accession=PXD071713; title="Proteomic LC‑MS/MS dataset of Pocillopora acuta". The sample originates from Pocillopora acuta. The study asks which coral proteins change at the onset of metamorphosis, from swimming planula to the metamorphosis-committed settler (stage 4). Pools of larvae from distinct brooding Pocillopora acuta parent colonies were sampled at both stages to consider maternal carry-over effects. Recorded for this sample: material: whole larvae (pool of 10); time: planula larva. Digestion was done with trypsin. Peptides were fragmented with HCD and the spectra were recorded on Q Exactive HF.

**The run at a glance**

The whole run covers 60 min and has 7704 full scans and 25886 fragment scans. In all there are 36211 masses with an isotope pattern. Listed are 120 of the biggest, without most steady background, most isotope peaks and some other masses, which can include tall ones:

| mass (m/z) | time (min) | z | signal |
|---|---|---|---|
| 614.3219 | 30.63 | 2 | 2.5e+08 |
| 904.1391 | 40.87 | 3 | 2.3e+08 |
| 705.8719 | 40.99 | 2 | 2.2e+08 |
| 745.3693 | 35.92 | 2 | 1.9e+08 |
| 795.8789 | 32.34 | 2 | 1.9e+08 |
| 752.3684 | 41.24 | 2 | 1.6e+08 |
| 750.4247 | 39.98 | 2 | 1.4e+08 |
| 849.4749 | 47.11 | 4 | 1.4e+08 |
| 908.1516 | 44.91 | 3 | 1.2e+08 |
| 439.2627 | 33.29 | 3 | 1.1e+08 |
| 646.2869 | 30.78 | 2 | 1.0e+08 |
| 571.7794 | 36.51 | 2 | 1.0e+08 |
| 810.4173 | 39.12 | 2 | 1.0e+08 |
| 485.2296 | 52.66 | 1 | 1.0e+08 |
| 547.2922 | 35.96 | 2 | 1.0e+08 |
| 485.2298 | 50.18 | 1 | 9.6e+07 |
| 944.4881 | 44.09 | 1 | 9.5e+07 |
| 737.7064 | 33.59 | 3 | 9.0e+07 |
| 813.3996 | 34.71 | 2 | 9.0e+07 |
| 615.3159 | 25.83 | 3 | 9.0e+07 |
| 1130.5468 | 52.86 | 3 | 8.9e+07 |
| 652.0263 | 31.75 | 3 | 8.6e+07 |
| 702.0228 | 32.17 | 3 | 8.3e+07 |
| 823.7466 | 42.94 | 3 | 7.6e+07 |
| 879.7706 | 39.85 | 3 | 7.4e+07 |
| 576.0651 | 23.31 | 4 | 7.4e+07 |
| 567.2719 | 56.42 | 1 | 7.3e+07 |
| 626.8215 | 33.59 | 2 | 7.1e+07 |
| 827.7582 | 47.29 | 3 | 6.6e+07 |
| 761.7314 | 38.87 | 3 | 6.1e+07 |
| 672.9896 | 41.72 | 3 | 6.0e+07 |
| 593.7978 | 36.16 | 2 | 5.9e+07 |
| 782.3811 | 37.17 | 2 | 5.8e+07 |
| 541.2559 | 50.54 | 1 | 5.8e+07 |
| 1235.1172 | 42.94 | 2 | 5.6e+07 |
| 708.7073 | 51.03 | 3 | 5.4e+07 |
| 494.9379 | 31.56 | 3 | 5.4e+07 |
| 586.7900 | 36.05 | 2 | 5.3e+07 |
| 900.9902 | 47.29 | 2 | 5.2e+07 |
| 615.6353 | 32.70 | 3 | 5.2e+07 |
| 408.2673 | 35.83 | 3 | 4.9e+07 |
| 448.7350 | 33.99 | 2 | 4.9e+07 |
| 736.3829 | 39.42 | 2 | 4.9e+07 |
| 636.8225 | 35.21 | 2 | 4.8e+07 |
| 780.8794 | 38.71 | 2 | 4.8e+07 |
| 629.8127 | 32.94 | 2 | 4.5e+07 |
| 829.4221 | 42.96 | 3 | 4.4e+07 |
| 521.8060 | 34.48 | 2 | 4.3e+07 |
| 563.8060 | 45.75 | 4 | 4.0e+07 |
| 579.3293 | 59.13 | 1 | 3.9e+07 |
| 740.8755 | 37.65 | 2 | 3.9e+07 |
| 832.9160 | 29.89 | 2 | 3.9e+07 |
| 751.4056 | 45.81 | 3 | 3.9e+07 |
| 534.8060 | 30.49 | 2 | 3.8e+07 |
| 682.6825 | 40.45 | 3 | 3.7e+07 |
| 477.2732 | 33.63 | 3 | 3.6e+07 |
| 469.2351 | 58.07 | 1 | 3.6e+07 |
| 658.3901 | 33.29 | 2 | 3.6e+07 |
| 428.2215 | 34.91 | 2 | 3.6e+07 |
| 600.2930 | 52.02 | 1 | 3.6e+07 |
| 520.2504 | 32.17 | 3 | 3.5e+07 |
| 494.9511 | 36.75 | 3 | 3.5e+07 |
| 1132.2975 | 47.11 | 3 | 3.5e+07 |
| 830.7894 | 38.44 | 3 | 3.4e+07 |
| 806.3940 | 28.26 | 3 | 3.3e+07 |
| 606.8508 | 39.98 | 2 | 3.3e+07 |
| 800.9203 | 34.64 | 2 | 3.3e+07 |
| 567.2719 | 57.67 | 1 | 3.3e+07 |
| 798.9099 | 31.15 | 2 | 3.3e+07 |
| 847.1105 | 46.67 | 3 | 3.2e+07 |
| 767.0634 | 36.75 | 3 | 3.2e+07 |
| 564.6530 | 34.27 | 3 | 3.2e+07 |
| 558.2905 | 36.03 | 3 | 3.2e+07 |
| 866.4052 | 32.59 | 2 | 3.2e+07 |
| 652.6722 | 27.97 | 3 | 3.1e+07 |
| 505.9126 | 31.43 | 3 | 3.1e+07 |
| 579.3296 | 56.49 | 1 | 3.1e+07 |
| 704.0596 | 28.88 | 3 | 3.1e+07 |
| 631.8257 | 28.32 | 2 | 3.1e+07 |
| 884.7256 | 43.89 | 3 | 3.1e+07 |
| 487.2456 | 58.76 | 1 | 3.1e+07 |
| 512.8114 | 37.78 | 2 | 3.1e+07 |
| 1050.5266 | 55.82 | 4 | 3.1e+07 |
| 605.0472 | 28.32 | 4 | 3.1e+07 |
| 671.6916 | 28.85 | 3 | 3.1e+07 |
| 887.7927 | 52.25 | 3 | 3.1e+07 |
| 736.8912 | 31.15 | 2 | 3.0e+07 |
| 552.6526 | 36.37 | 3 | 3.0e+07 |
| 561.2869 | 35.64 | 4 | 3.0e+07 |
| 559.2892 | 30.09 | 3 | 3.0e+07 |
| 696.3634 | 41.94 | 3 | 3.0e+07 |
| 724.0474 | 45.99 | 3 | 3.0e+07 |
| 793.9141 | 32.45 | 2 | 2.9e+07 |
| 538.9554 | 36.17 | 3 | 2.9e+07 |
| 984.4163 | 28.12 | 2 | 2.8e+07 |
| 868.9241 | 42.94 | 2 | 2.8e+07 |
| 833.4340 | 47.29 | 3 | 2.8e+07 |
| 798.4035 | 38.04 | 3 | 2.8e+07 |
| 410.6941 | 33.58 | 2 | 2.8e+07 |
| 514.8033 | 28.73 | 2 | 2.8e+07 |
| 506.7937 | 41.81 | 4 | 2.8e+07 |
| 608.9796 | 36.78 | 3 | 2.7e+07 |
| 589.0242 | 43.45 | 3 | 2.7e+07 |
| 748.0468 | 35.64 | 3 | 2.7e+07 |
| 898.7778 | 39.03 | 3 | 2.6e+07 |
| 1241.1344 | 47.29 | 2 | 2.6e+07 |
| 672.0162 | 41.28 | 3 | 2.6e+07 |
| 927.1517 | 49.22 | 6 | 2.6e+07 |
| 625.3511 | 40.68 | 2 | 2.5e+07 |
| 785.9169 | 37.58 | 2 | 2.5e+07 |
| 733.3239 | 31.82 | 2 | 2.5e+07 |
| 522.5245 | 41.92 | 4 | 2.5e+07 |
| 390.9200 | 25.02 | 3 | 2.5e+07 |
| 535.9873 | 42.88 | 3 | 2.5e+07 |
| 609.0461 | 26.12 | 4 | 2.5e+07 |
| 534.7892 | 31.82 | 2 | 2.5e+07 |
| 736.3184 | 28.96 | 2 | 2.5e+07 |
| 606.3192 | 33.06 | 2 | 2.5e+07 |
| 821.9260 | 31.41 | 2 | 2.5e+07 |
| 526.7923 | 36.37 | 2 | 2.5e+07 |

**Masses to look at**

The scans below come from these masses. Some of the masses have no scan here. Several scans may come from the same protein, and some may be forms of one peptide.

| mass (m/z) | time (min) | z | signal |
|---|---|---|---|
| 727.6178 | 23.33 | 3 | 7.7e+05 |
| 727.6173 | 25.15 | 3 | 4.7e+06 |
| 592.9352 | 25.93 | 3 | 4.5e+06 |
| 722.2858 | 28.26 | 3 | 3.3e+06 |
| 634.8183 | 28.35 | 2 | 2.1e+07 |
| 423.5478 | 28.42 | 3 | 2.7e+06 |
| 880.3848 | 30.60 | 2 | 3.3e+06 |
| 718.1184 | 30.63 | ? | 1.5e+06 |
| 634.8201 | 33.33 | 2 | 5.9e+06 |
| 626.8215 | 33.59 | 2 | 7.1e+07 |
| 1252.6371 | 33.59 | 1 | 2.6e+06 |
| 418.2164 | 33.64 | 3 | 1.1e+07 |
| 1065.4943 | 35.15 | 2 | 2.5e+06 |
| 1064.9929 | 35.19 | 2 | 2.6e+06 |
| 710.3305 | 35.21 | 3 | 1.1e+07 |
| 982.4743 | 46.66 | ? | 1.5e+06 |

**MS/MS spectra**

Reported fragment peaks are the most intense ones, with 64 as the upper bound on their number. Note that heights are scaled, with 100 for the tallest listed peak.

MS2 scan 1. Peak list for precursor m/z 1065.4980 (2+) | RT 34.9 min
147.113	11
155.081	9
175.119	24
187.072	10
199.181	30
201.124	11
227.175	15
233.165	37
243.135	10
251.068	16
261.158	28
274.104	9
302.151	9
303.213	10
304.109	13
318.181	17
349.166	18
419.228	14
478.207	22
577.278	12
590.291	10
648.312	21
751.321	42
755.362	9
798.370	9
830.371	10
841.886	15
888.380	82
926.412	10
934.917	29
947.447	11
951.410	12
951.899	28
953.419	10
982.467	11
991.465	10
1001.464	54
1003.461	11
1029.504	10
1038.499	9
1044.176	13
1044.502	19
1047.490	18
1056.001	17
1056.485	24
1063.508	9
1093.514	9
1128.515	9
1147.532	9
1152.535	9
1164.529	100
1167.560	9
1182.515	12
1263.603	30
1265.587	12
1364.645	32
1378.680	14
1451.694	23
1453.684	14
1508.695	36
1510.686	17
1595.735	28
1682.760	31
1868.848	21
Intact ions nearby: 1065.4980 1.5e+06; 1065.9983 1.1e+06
Annotation:
175.119: y1+ +R
349.166: y3+ +AC
478.207: y4+ +E
577.278: y5+ +V
648.312: y6+ +A
751.321: y7+ +C
888.380: y8+ +H
1001.464: y9+ +L
1164.529: y10+ +Y
1263.603: y11+ +V
1364.645: y12+ +T
1451.694: y13+ +S
1508.695: y14+ +G
1595.735: y15+ +S
798.370: y15++
1682.760: y16+ +S
841.886: y16++
1868.848: y18+ +GE
934.917: y18++
991.465: y19++ +L
261.158: b2+ +FL
318.181: b3+ +G
1128.515: b11+
1378.680: b13+ +LH
926.412: y18-NH3++
982.467: y19-H2O++
947.447: b10-H2O+
233.165: a2+
1056.001: precursor-H2O++
1056.485: precursor-NH3++
187.072: internal GE
201.124: internal TV
274.104: internal GES
ID: FLGESSGSTVYLHCAVEACR via the M+1 peak
Reliability: 90%

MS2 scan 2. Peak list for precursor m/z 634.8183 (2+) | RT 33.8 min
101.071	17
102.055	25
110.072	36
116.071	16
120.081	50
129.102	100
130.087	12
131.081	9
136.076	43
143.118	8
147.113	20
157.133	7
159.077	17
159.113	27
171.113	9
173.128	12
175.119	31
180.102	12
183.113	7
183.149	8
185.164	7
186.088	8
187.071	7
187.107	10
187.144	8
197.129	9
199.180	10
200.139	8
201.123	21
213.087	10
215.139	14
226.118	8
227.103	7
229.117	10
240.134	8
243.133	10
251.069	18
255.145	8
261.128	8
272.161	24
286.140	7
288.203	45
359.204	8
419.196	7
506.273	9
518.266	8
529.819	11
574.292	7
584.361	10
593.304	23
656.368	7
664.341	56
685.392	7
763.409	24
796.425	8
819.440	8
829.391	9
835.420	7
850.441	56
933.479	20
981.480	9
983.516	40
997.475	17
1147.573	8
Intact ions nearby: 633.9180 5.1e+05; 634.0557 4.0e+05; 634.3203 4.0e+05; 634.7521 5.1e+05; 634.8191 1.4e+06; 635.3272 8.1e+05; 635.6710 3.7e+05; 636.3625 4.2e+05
Annotation:
175.119: y1+ +R
359.204: y3+ +SP
506.273: y4+ +F
593.304: y5+ +S
664.341: y6+ +A
763.409: y7+ +V
850.441: y8+ +S
159.077: b2+ +SA
272.161: b3+ +I
419.196: b4+ +M(+15.99)
997.475: b10+
255.145: y2-NH3+
933.479: y9-CH4SO+
131.081: a2+
120.081: imm(F)
ID: SAIM(+15.99)SVASFSPR
Reliability: 99%

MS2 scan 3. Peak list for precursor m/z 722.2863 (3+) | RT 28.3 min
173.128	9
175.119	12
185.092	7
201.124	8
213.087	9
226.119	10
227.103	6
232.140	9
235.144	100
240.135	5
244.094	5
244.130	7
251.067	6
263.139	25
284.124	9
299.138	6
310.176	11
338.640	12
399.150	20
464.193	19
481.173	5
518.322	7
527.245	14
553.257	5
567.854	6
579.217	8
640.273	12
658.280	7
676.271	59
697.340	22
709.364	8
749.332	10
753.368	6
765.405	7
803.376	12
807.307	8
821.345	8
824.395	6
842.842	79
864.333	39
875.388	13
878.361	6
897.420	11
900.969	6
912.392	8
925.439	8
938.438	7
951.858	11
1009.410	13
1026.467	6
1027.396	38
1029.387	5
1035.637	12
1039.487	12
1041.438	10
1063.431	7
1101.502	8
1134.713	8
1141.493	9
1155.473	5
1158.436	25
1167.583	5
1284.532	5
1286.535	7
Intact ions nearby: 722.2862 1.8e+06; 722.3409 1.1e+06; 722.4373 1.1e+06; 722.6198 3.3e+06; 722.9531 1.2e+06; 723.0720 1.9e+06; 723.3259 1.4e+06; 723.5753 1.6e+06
Annotation:
175.119: y1+ +R
232.140: y2+ +G
464.193: y4+ +CE
579.217: y5+ +D
676.271: y6+ +P
338.640: y6++
807.307: y7+ +M
864.333: y8+ +G
1027.396: y9+ +Y
1158.436: y10+ +M
1286.535: y11+ +K
842.842: y15++
951.858: y17++ +CD
263.139: b2+ +YV
481.173: b4+ +CD
235.144: a2+
185.092: internal DP-CO
213.087: internal DP
244.130: internal DK
284.124: internal PGE
399.150: internal DPGE
527.245: internal PGEDK
ID: YVCDPGEDKMYGMPDCEGR
Reliability: 90%

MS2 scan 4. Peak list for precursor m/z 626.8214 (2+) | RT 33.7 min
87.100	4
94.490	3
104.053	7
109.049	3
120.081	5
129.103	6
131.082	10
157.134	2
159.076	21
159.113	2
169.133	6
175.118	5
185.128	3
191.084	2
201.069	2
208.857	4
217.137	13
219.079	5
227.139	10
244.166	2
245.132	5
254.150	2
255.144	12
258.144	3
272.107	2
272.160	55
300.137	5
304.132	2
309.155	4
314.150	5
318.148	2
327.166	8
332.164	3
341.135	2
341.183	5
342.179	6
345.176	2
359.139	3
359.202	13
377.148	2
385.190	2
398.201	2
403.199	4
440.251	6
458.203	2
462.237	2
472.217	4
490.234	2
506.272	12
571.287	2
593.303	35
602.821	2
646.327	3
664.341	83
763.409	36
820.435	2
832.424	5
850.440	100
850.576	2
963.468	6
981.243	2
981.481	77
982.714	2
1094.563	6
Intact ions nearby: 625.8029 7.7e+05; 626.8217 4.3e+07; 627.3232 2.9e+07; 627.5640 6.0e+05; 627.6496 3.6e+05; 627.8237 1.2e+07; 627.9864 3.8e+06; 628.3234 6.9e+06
Compared with scan 2, this peptide measures about 15.99 Da lighter. Recurring here: that scan's b3+, y1+, y3+, y4+, y5+, y6+, y7+ and y8+. Shifted by that mass: scan 2's b4+ to 403.199.
Annotation:
175.118: y1+ +R
359.202: y3+ +SP
506.272: y4+ +F
593.303: y5+ +S
664.341: y6+ +A
763.409: y7+ +V
850.440: y8+ +S
1094.563: y10+ +IM
159.076: b2+ +SA
272.160: b3+ +I
403.199: b4+ +M
490.234: b5+ +S
255.144: y2-NH3+
342.179: y3-NH3+
646.327: y6-H2O+
832.424: y8-H2O+
254.150: b3-H2O+
385.190: b4-H2O+
472.217: b5-H2O+
571.287: b6-H2O+
963.468: b10-H2O+
131.082: a2+
244.166: a3+
462.237: a5+
157.134: internal AI-CO
185.128: internal AI
191.084: internal MS-CO
201.069: internal MS-H2O
217.137: internal IM-CO
219.079: internal MS
245.132: internal IM
258.144: internal SVA
300.137: internal MSV-H2O
318.148: internal MSV
332.164: internal IMS
345.176: internal SVAS
104.053: imm(M)
120.081: imm(F)
ID: SAIMSVASFSPR
Reliability: 99%

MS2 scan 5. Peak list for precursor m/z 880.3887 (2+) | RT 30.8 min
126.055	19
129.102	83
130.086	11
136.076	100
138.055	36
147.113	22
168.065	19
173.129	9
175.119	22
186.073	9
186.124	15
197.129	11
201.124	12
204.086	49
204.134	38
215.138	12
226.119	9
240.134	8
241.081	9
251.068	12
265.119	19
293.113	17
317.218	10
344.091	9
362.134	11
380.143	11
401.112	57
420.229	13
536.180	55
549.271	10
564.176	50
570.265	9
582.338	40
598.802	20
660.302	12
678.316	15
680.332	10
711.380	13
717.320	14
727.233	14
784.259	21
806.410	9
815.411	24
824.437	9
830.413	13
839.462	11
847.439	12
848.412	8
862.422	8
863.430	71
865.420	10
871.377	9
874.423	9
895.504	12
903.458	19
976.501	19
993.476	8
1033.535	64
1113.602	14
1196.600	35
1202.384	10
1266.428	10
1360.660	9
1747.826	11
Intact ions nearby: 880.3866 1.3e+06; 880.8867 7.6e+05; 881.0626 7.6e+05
Annotation:
147.113: y1+ +K
204.134: y2+ +G
317.218: y3+ +L
420.229: y4+ +C
549.271: y5+ +E
678.316: y6+ +E
806.410: y7+ +K
863.430: y8+ +G
976.501: y9+ +I
1033.535: y10+ +G
1196.600: y11+ +Y
598.802: y11++
680.332: y12++ +Y
241.081: b2+ +[-17.0265]-QE
344.091: b3+ +C
401.112: b4+ +G
564.176: b5+ +Y
727.233: b6+ +Y
784.259: b7+ +G
129.102: y1-H2O+
130.086: y1-NH3+
186.124: y2-H2O+
660.302: y6-H2O+
536.180: a5+
871.377: precursor-H2O++
136.076: imm(Y)
ID: [-17.0265]-QECGYYGIGKEECLGK
Reliability: 90%

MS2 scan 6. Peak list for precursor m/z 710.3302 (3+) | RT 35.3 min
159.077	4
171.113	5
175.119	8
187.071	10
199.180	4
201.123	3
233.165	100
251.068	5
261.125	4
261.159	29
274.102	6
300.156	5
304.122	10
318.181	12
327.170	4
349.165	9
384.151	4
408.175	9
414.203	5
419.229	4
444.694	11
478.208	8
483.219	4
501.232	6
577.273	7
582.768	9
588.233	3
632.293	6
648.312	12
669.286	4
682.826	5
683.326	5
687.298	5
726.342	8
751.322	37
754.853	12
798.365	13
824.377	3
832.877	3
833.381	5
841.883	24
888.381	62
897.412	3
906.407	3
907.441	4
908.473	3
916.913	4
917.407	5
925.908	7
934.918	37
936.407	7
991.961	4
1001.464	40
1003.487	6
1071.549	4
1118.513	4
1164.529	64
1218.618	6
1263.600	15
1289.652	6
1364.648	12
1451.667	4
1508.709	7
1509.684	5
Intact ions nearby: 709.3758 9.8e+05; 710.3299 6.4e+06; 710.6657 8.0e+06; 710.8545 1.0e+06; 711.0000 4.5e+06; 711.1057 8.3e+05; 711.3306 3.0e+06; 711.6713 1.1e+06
Annotation:
175.119: y1+ +R
349.165: y3+ +AC
478.208: y4+ +E
577.273: y5+ +V
648.312: y6+ +A
751.322: y7+ +C
888.381: y8+ +H
444.694: y8++
1001.464: y9+ +L
501.232: y9++
1164.529: y10+ +Y
582.768: y10++
1263.600: y11+ +V
1364.648: y12+ +T
682.826: y12++
1451.667: y13+ +S
726.342: y13++
1508.709: y14+ +G
754.853: y14++
798.365: y15++ +S
841.883: y16++ +S
906.407: y17++ +E
934.918: y18++ +G
261.159: b2+ +FL
318.181: b3+ +G
832.877: y16-H2O++
925.908: y18-H2O++
233.165: a2+
159.077: internal GE-CO
171.113: internal LG
187.071: internal GE
201.123: internal TV
274.102: internal GES
300.156: internal LGE
683.326: y12++ M+1
833.381: y16-H2O++ M+1
ID: FLGESSGSTVYLHCAVEACR
Reliability: 90%

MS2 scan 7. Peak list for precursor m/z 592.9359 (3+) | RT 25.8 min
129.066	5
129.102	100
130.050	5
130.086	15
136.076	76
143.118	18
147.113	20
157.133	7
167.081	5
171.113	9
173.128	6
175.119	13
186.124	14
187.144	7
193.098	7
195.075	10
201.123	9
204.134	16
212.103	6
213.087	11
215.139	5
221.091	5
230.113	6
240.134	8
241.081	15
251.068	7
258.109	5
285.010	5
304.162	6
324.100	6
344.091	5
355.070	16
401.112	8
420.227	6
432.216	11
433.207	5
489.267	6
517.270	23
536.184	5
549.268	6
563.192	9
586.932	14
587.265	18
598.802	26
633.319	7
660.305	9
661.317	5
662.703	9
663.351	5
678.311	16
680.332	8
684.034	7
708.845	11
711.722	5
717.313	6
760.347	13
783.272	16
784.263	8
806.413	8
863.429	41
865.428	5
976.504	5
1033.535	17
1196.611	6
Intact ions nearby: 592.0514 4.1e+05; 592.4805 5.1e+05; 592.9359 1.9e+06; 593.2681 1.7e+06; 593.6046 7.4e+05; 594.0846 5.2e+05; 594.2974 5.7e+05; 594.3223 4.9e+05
Against scan 5, this peptide measures about 17.02 Da heavier. Recurring here: scan 5's y5+, y6+, y7+, y8+, y9+, y10+, y11++ and y12++. Moved by the same mass: that scan's b2+ to 258.109.
Annotation:
147.113: y1+ +K
204.134: y2+ +G
420.227: y4+ +CL
549.268: y5+ +E
678.311: y6+ +E
806.413: y7+ +K
863.429: y8+ +G
432.216: y8++
976.504: y9+ +I
1033.535: y10+ +G
517.270: y10++
598.802: y11++ +Y
680.332: y12++ +Y
708.845: y13++ +G
760.347: y14++ +C
258.109: b2+ +QE
129.102: y1-H2O+
130.086: y1-NH3+
186.124: y2-H2O+
660.305: y6-H2O+
241.081: b2-NH3+
344.091: b3-NH3+
401.112: b4-NH3+
563.192: b5-H2O+
783.272: b7-H2O+
784.263: b7-NH3+
230.113: a2+
586.932: precursor-H2O+++
587.265: precursor-NH3+++
143.118: internal GI-CO
171.113: internal GI
193.098: internal GY-CO
221.091: internal GY
324.100: internal CGY
136.076: imm(Y)
ID: QECGYYGIGKEECLGK
Reliability: 90%

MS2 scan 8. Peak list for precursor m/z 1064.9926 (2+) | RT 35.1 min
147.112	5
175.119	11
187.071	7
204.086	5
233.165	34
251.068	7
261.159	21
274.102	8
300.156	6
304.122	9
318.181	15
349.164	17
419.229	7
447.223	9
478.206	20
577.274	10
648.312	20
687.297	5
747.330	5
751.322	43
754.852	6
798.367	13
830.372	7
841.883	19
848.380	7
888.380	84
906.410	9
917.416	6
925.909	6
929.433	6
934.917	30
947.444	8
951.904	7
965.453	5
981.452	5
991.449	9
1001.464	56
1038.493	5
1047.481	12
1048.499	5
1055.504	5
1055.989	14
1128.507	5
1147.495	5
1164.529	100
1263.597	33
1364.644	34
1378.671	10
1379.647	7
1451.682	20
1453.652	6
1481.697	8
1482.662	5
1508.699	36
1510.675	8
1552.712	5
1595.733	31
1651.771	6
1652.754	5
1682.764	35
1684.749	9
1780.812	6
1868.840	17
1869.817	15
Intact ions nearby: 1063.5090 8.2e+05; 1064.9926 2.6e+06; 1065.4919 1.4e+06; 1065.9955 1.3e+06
Same neutral mass as scan 6, in a different charge state and at about the same time. Shared peaks include that scan's y12+, y13+, y14+, y14++, y15++, y16++, y17++ and y18++.
Annotation:
175.119: y1+ +R
349.164: y3+ +AC
478.206: y4+ +E
577.274: y5+ +V
648.312: y6+ +A
751.322: y7+ +C
888.380: y8+ +H
1001.464: y9+ +L
1164.529: y10+ +Y
1263.597: y11+ +V
1364.644: y12+ +T
1451.682: y13+ +S
1508.699: y14+ +G
754.852: y14++
1595.733: y15+ +S
798.367: y15++
1682.764: y16+ +S
841.883: y16++
906.410: y17++ +E
1868.840: y18+ +G
934.917: y18++
991.449: y19++ +L
261.159: b2+ +FL
318.181: b3+ +G
447.223: b4+ +E
965.453: b10+
1128.507: b11+ +Y
1378.671: b13+ +LH
1552.712: b15+ +CA
1651.771: b16+ +V
1780.812: b17+ +E
1147.495: y10-NH3+
925.909: y18-H2O++
747.330: b8-H2O+
848.380: b9-H2O+
947.444: b10-H2O+
917.416: b18-H2O++
233.165: a2+
419.229: a4+
1055.989: precursor-H2O++
187.071: internal GE
274.102: internal GES
300.156: internal LGE
ID: FLGESSGSTVYLHCAVEACR
Reliability: 90%

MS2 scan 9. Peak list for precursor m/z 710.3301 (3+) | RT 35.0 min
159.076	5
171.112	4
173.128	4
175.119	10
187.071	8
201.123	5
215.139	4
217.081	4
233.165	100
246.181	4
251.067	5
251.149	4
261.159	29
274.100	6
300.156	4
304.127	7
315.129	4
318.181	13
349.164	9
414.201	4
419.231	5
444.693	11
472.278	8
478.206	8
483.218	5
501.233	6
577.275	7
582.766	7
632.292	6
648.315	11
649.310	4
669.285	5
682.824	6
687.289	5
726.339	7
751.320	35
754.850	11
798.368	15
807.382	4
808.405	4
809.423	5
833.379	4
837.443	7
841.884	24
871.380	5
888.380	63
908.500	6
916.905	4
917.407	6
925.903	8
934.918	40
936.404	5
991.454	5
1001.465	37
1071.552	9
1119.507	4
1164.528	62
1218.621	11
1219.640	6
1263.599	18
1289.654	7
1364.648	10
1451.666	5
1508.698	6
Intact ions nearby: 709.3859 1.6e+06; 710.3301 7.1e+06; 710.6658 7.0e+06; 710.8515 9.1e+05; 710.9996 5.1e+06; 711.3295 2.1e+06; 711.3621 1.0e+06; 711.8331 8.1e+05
The same precursor as scan 6 and at about the same time. Shared peaks include scan 6's y12++, y13+, y13++, y14+, y14++, y15++, y16++ and y18++.
Annotation:
175.119: y1+ +R
349.164: y3+ +AC
478.206: y4+ +E
577.275: y5+ +V
648.315: y6+ +A
751.320: y7+ +C
888.380: y8+ +H
444.693: y8++
1001.465: y9+ +L
501.233: y9++
1164.528: y10+ +Y
582.766: y10++
1263.599: y11+ +V
632.292: y11++
1364.648: y12+ +T
682.824: y12++
1451.666: y13+ +S
726.339: y13++
1508.698: y14+ +G
754.850: y14++
798.368: y15++ +S
841.884: y16++ +S
934.918: y18++ +GE
991.454: y19++ +L
261.159: b2+ +FL
318.181: b3+ +G
833.379: y16-NH3++
925.903: y18-H2O++
233.165: a2+
159.076: internal GE-CO
171.112: internal LG
173.128: internal TV-CO
187.071: internal GE
201.123: internal TV
217.081: internal ES
251.149: internal LH
274.100: internal GES
300.156: internal LGE
ID: FLGESSGSTVYLHCAVEACR
Reliability: 90%

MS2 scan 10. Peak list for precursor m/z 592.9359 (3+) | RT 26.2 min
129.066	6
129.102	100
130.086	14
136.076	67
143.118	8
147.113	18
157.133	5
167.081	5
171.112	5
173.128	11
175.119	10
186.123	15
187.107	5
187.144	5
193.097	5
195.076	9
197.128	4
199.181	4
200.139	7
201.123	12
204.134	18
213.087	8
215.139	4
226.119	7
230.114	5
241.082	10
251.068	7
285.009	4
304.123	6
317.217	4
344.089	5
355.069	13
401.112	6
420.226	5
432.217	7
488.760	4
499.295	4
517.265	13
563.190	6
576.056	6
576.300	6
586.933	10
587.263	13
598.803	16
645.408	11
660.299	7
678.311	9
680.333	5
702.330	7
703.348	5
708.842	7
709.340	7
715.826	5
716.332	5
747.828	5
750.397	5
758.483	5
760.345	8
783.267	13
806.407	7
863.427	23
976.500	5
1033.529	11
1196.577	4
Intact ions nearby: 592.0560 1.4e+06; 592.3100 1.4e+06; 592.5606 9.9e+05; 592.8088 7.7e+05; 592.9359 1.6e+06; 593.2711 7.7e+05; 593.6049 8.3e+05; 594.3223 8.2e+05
Same precursor as scan 7 and at about the same time. Recurring here: scan 7's y8++, y9+, y10+, y10++, y11++, y12++, y13++ and y14++.
Annotation:
147.113: y1+ +K
204.134: y2+ +G
317.217: y3+ +L
420.226: y4+ +C
678.311: y6+ +EE
806.407: y7+ +K
863.427: y8+ +G
432.217: y8++
976.500: y9+ +I
488.760: y9++
1033.529: y10+ +G
517.265: y10++
1196.577: y11+ +Y
598.803: y11++
680.333: y12++ +Y
708.842: y13++ +G
760.345: y14++ +C
129.102: y1-H2O+
130.086: y1-NH3+
186.123: y2-H2O+
187.107: y2-NH3+
660.299: y6-H2O+
241.082: b2-NH3+
344.089: b3-NH3+
401.112: b4-NH3+
563.190: b5-H2O+
783.267: b7-H2O+
230.114: a2+
586.933: precursor-H2O+++
587.263: precursor-NH3+++
143.118: internal GI-CO
171.112: internal GI
136.076: imm(Y)
709.340: y13++ M+1
ID: QECGYYGIGKEECLGK
Reliability: 90%

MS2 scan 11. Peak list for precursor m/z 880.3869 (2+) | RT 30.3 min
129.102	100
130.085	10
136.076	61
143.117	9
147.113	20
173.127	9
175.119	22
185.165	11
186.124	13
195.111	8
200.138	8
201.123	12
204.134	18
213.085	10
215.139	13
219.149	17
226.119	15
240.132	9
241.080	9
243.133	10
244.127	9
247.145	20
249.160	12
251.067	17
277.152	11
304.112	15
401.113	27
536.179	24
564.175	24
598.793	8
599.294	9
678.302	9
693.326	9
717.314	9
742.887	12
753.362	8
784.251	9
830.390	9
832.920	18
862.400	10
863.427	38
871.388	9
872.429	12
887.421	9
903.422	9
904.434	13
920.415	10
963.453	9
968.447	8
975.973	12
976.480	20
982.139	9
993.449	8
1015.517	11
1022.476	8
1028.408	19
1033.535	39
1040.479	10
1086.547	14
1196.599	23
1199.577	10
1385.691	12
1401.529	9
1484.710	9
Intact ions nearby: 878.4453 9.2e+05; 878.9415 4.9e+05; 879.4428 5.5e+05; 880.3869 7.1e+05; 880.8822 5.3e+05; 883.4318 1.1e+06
Same precursor as scan 5. Shared peaks include scan 5's b7+, y1+, y2+, y6+, y8+, y10+, y11+ and y11++.
Annotation:
147.113: y1+ +K
204.134: y2+ +G
678.302: y6+
863.427: y8+ +GK
1033.535: y10+ +GI
1196.599: y11+ +Y
598.793: y11++
241.080: b2+ +[-17.0265]-QE
401.113: b4+ +CG
564.175: b5+ +Y
784.251: b7+ +YG
129.102: y1-H2O+
130.085: y1-NH3+
186.124: y2-H2O+
1015.517: y10-H2O+
213.085: a2+
536.179: a5+
871.388: precursor-H2O++
136.076: imm(Y)
599.294: y11++ M+1
ID: [-17.0265]-QECGYYGIGKEECLGK
Reliability: 90%

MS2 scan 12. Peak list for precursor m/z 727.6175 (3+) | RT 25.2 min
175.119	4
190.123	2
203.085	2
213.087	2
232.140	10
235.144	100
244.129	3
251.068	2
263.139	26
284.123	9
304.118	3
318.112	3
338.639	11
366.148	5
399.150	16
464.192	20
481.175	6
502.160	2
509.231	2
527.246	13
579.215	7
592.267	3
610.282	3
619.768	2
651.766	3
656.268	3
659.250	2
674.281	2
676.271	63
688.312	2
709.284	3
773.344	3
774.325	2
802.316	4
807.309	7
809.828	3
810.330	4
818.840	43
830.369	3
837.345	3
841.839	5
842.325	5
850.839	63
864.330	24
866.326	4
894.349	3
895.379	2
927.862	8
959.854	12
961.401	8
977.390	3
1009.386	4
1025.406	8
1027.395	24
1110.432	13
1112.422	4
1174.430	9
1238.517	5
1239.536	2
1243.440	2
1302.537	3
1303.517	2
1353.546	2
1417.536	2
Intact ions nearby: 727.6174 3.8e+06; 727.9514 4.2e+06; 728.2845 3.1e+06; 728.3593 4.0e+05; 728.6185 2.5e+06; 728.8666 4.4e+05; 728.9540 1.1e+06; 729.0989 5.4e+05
Against scan 3, the neutral mass is about 15.99 Da heavier. Shared peaks include scan 3's y2+, y4+, y5+, y6+, y6++, y7+, y8+ and y9+. Shifted by that mass, divided by the ion's charge: that scan's y10+ to 1174.430, y11+ to 1302.537, y15++ to 850.839, y17++ to 959.854.
Annotation:
175.119: y1+ +R
232.140: y2+ +G
464.192: y4+ +CE
579.215: y5+ +D
676.271: y6+ +P
338.639: y6++
807.309: y7+ +M
864.330: y8+ +G
1027.395: y9+ +Y
1174.430: y10+ +M[+15.9949]
1302.537: y11+ +K
651.766: y11++
709.284: y12++ +D
802.316: y14++ +GE
850.839: y15++ +P
959.854: y17++ +CD
1009.386: y18++ +V
263.139: b2+ +YV
366.148: b3+ +C
481.175: b4+ +D
1110.432: y10-CH4SO+
619.768: y11-CH4SO++
1353.546: y12-CH4SO+
818.840: y15-CH4SO++
841.839: y15-H2O++
842.325: y15-NH3++
927.862: y17-CH4SO++
977.390: y18-CH4SO++
235.144: a2+
203.085: internal VC
213.087: internal DP
244.129: internal DK
284.123: internal PGE
318.112: internal VCD
399.150: internal DPGE
502.160: internal PDCEG
527.246: internal PGEDK
674.281: internal PGEDKM[+15.9949]
ID: YVCDPGEDKM[+15.9949]YGMPDCEGR
Reliability: 90%

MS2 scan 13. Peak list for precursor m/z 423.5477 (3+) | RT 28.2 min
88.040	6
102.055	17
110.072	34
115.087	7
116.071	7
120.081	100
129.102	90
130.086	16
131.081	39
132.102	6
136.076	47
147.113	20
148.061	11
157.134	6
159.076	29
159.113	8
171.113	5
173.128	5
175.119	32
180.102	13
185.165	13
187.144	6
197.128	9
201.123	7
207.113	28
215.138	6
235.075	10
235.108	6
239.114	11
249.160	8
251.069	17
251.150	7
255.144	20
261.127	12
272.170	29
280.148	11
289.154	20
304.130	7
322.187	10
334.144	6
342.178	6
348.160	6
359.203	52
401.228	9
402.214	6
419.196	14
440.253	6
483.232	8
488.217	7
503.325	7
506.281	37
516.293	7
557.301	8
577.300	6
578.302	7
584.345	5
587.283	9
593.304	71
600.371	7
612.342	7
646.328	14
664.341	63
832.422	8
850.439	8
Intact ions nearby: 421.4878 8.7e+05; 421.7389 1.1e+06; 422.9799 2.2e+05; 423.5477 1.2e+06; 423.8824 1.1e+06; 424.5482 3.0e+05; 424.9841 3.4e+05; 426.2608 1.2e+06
Same neutral mass as scan 2, at another charge, but 6 min earlier. Shared peaks include scan 2's b2+, b4+, y1+, y3+, y5+, y6+ and y8+.
Annotation:
175.119: y1+ +R
272.170: y2+ +P
359.203: y3+ +S
593.304: y5+ +SF
664.341: y6+ +A
850.439: y8+ +SV
159.076: b2+ +SA
419.196: b4+ +IM(+15.99)
255.144: y2-NH3+
342.178: y3-NH3+
646.328: y6-H2O+
488.217: b5-H2O+
587.283: b6-H2O+
131.081: a2+
402.214: precursor-CH4SO+++
171.113: internal VA
207.113: internal SF-CO
235.075: internal M(+15.99)S
235.108: internal SF
261.127: internal IM(+15.99)
334.144: internal M(+15.99)SV
348.160: internal IM(+15.99)S
120.081: imm(F)
ID: SAIM(+15.99)SVASFSPR
Reliability: 99%

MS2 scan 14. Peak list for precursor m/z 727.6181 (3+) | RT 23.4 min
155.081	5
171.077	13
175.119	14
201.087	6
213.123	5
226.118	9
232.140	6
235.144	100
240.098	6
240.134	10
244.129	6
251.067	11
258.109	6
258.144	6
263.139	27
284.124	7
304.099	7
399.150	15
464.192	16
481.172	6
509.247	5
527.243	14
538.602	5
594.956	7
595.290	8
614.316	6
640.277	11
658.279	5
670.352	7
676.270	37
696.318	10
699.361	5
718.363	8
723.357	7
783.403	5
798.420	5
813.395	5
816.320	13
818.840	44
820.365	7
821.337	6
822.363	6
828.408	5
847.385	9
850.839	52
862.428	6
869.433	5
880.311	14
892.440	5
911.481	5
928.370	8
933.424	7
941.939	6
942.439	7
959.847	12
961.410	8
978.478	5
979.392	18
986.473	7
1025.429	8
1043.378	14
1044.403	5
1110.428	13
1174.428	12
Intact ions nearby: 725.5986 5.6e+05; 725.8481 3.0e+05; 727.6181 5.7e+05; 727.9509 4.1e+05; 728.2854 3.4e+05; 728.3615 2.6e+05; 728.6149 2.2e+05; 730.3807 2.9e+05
The same precursor as scan 12, but 2 min earlier. A modification may sit on another residue here, which would move the fragments between the two sites. Recurring here: scan 12's b4+, y1+, y2+, y4+, y6+, y10+, y15++ and y17++.
Annotation:
175.119: y1+ +R
232.140: y2+ +G
464.192: y4+ +CE
676.270: y6+ +PD
1043.378: y9+ +YGM[+15.9949]
1174.428: y10+ +M
850.839: y15++
959.847: y17++ +CD
263.139: b2+ +YV
481.172: b4+ +CD
979.392: y9-CH4SO+
1110.428: y10-CH4SO+
818.840: y15-CH4SO++
235.144: a2+
155.081: internal PG
244.129: internal DK
284.124: internal PGE
399.150: internal DPGE
527.243: internal PGEDK
ID: YVCDPGEDKMYGM[+15.9949]PDCEGR
Reliability: 85%

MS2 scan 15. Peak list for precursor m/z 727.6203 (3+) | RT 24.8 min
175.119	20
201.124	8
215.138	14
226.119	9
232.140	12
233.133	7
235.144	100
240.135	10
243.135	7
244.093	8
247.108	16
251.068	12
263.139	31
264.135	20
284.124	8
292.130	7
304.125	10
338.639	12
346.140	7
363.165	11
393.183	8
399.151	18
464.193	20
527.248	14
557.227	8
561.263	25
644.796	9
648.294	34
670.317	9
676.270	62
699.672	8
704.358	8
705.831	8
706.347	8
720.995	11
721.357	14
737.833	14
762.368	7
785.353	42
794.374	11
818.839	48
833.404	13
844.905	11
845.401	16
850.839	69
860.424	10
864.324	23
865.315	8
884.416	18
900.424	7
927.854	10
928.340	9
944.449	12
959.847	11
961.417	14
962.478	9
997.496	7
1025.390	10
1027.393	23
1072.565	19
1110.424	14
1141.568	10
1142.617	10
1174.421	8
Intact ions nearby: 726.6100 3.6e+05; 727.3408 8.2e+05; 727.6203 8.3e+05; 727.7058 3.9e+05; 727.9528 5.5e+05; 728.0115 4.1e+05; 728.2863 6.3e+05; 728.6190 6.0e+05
The same precursor as scan 14. A modification may sit on another residue here, which would move the fragments between the two sites. Recurring here: that scan's b2+, y1+, y2+, y4+, y6+, y10+, y15++ and y17++.
Annotation:
175.119: y1+ +R
232.140: y2+ +G
464.193: y4+ +CE
676.270: y6+ +PD
338.639: y6++
1027.393: y9+ +YGM
1174.421: y10+ +M[+15.9949]
850.839: y15++
959.847: y17++ +CD
263.139: b2+ +YV
818.839: y15-CH4SO++
927.854: y17-CH4SO++
235.144: a2+
284.124: internal PGE
399.151: internal DPGE
527.248: internal PGEDK
ID: YVCDPGEDKM[+15.9949]YGMPDCEGR
Reliability: 90%
Likely co-fragmented peptide: QYAQTLADM(+15.99)GSLVHSPSSDR [z=3] - b2+ 292.130, b3+ 363.165, y5+ 561.263, y6+ 648.294, y7+ 785.353, y8+ 884.416

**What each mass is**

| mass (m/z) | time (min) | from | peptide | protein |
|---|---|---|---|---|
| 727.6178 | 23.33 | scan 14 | YVCDPGEDKMYGM[+15.9949]PDCEGR | P-type domain-containing protein (A0AAU9WMZ0) |
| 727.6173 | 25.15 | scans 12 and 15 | YVCDPGEDKM[+15.9949]YGMPDCEGR | P-type domain-containing protein (A0AAU9WMZ0) |
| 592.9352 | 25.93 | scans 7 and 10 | QECGYYGIGKEECLGK | P-type domain-containing protein (A0AAU9WMZ0) |
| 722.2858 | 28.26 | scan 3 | YVCDPGEDKMYGMPDCEGR | P-type domain-containing protein (A0AAU9WMZ0) |
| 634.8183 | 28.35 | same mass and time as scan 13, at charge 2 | SAIM(+15.99)SVASFSPR | ZP domain-containing protein (A0AAU9XLA2) |
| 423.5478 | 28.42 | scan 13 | SAIM(+15.99)SVASFSPR | ZP domain-containing protein (A0AAU9XLA2) |
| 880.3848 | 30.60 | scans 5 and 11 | [-17.0265]-QECGYYGIGKEECLGK | P-type domain-containing protein (A0AAU9WMZ0) |
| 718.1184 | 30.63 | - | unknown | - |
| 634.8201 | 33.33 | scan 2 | SAIM(+15.99)SVASFSPR | ZP domain-containing protein (A0AAU9XLA2) |
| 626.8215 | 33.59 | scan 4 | SAIMSVASFSPR | ZP domain-containing protein (A0AAU9XLA2) |
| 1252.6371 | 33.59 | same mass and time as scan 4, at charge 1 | SAIMSVASFSPR | ZP domain-containing protein (A0AAU9XLA2) |
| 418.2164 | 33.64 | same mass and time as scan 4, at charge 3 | SAIMSVASFSPR | ZP domain-containing protein (A0AAU9XLA2) |
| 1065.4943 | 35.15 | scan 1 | FLGESSGSTVYLHCAVEACR via the M+1 peak | ZP domain-containing protein (A0AAU9XLA2) |
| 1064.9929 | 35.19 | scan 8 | FLGESSGSTVYLHCAVEACR | ZP domain-containing protein (A0AAU9XLA2) |
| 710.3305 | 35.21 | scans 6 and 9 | FLGESSGSTVYLHCAVEACR | ZP domain-containing protein (A0AAU9XLA2) |
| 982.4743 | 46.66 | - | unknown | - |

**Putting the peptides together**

- Scans 1, 2, 4, 6, 8, 9 and 13: 2 peptides of ZP domain-containing protein (PMEA_00025051, A0AAU9XLA2, Pocillopora meandrina). These scans cover residues 133-144 and 253-272 of its 379 residues.
- Scans 3, 5, 7, 10, 11, 12, 14 and 15: 2 peptides of P-type domain-containing protein (PMEA_00008508, A0AAU9WMZ0, Pocillopora meandrina). These scans cover residues 80-95 and 132-150 of its 159 residues.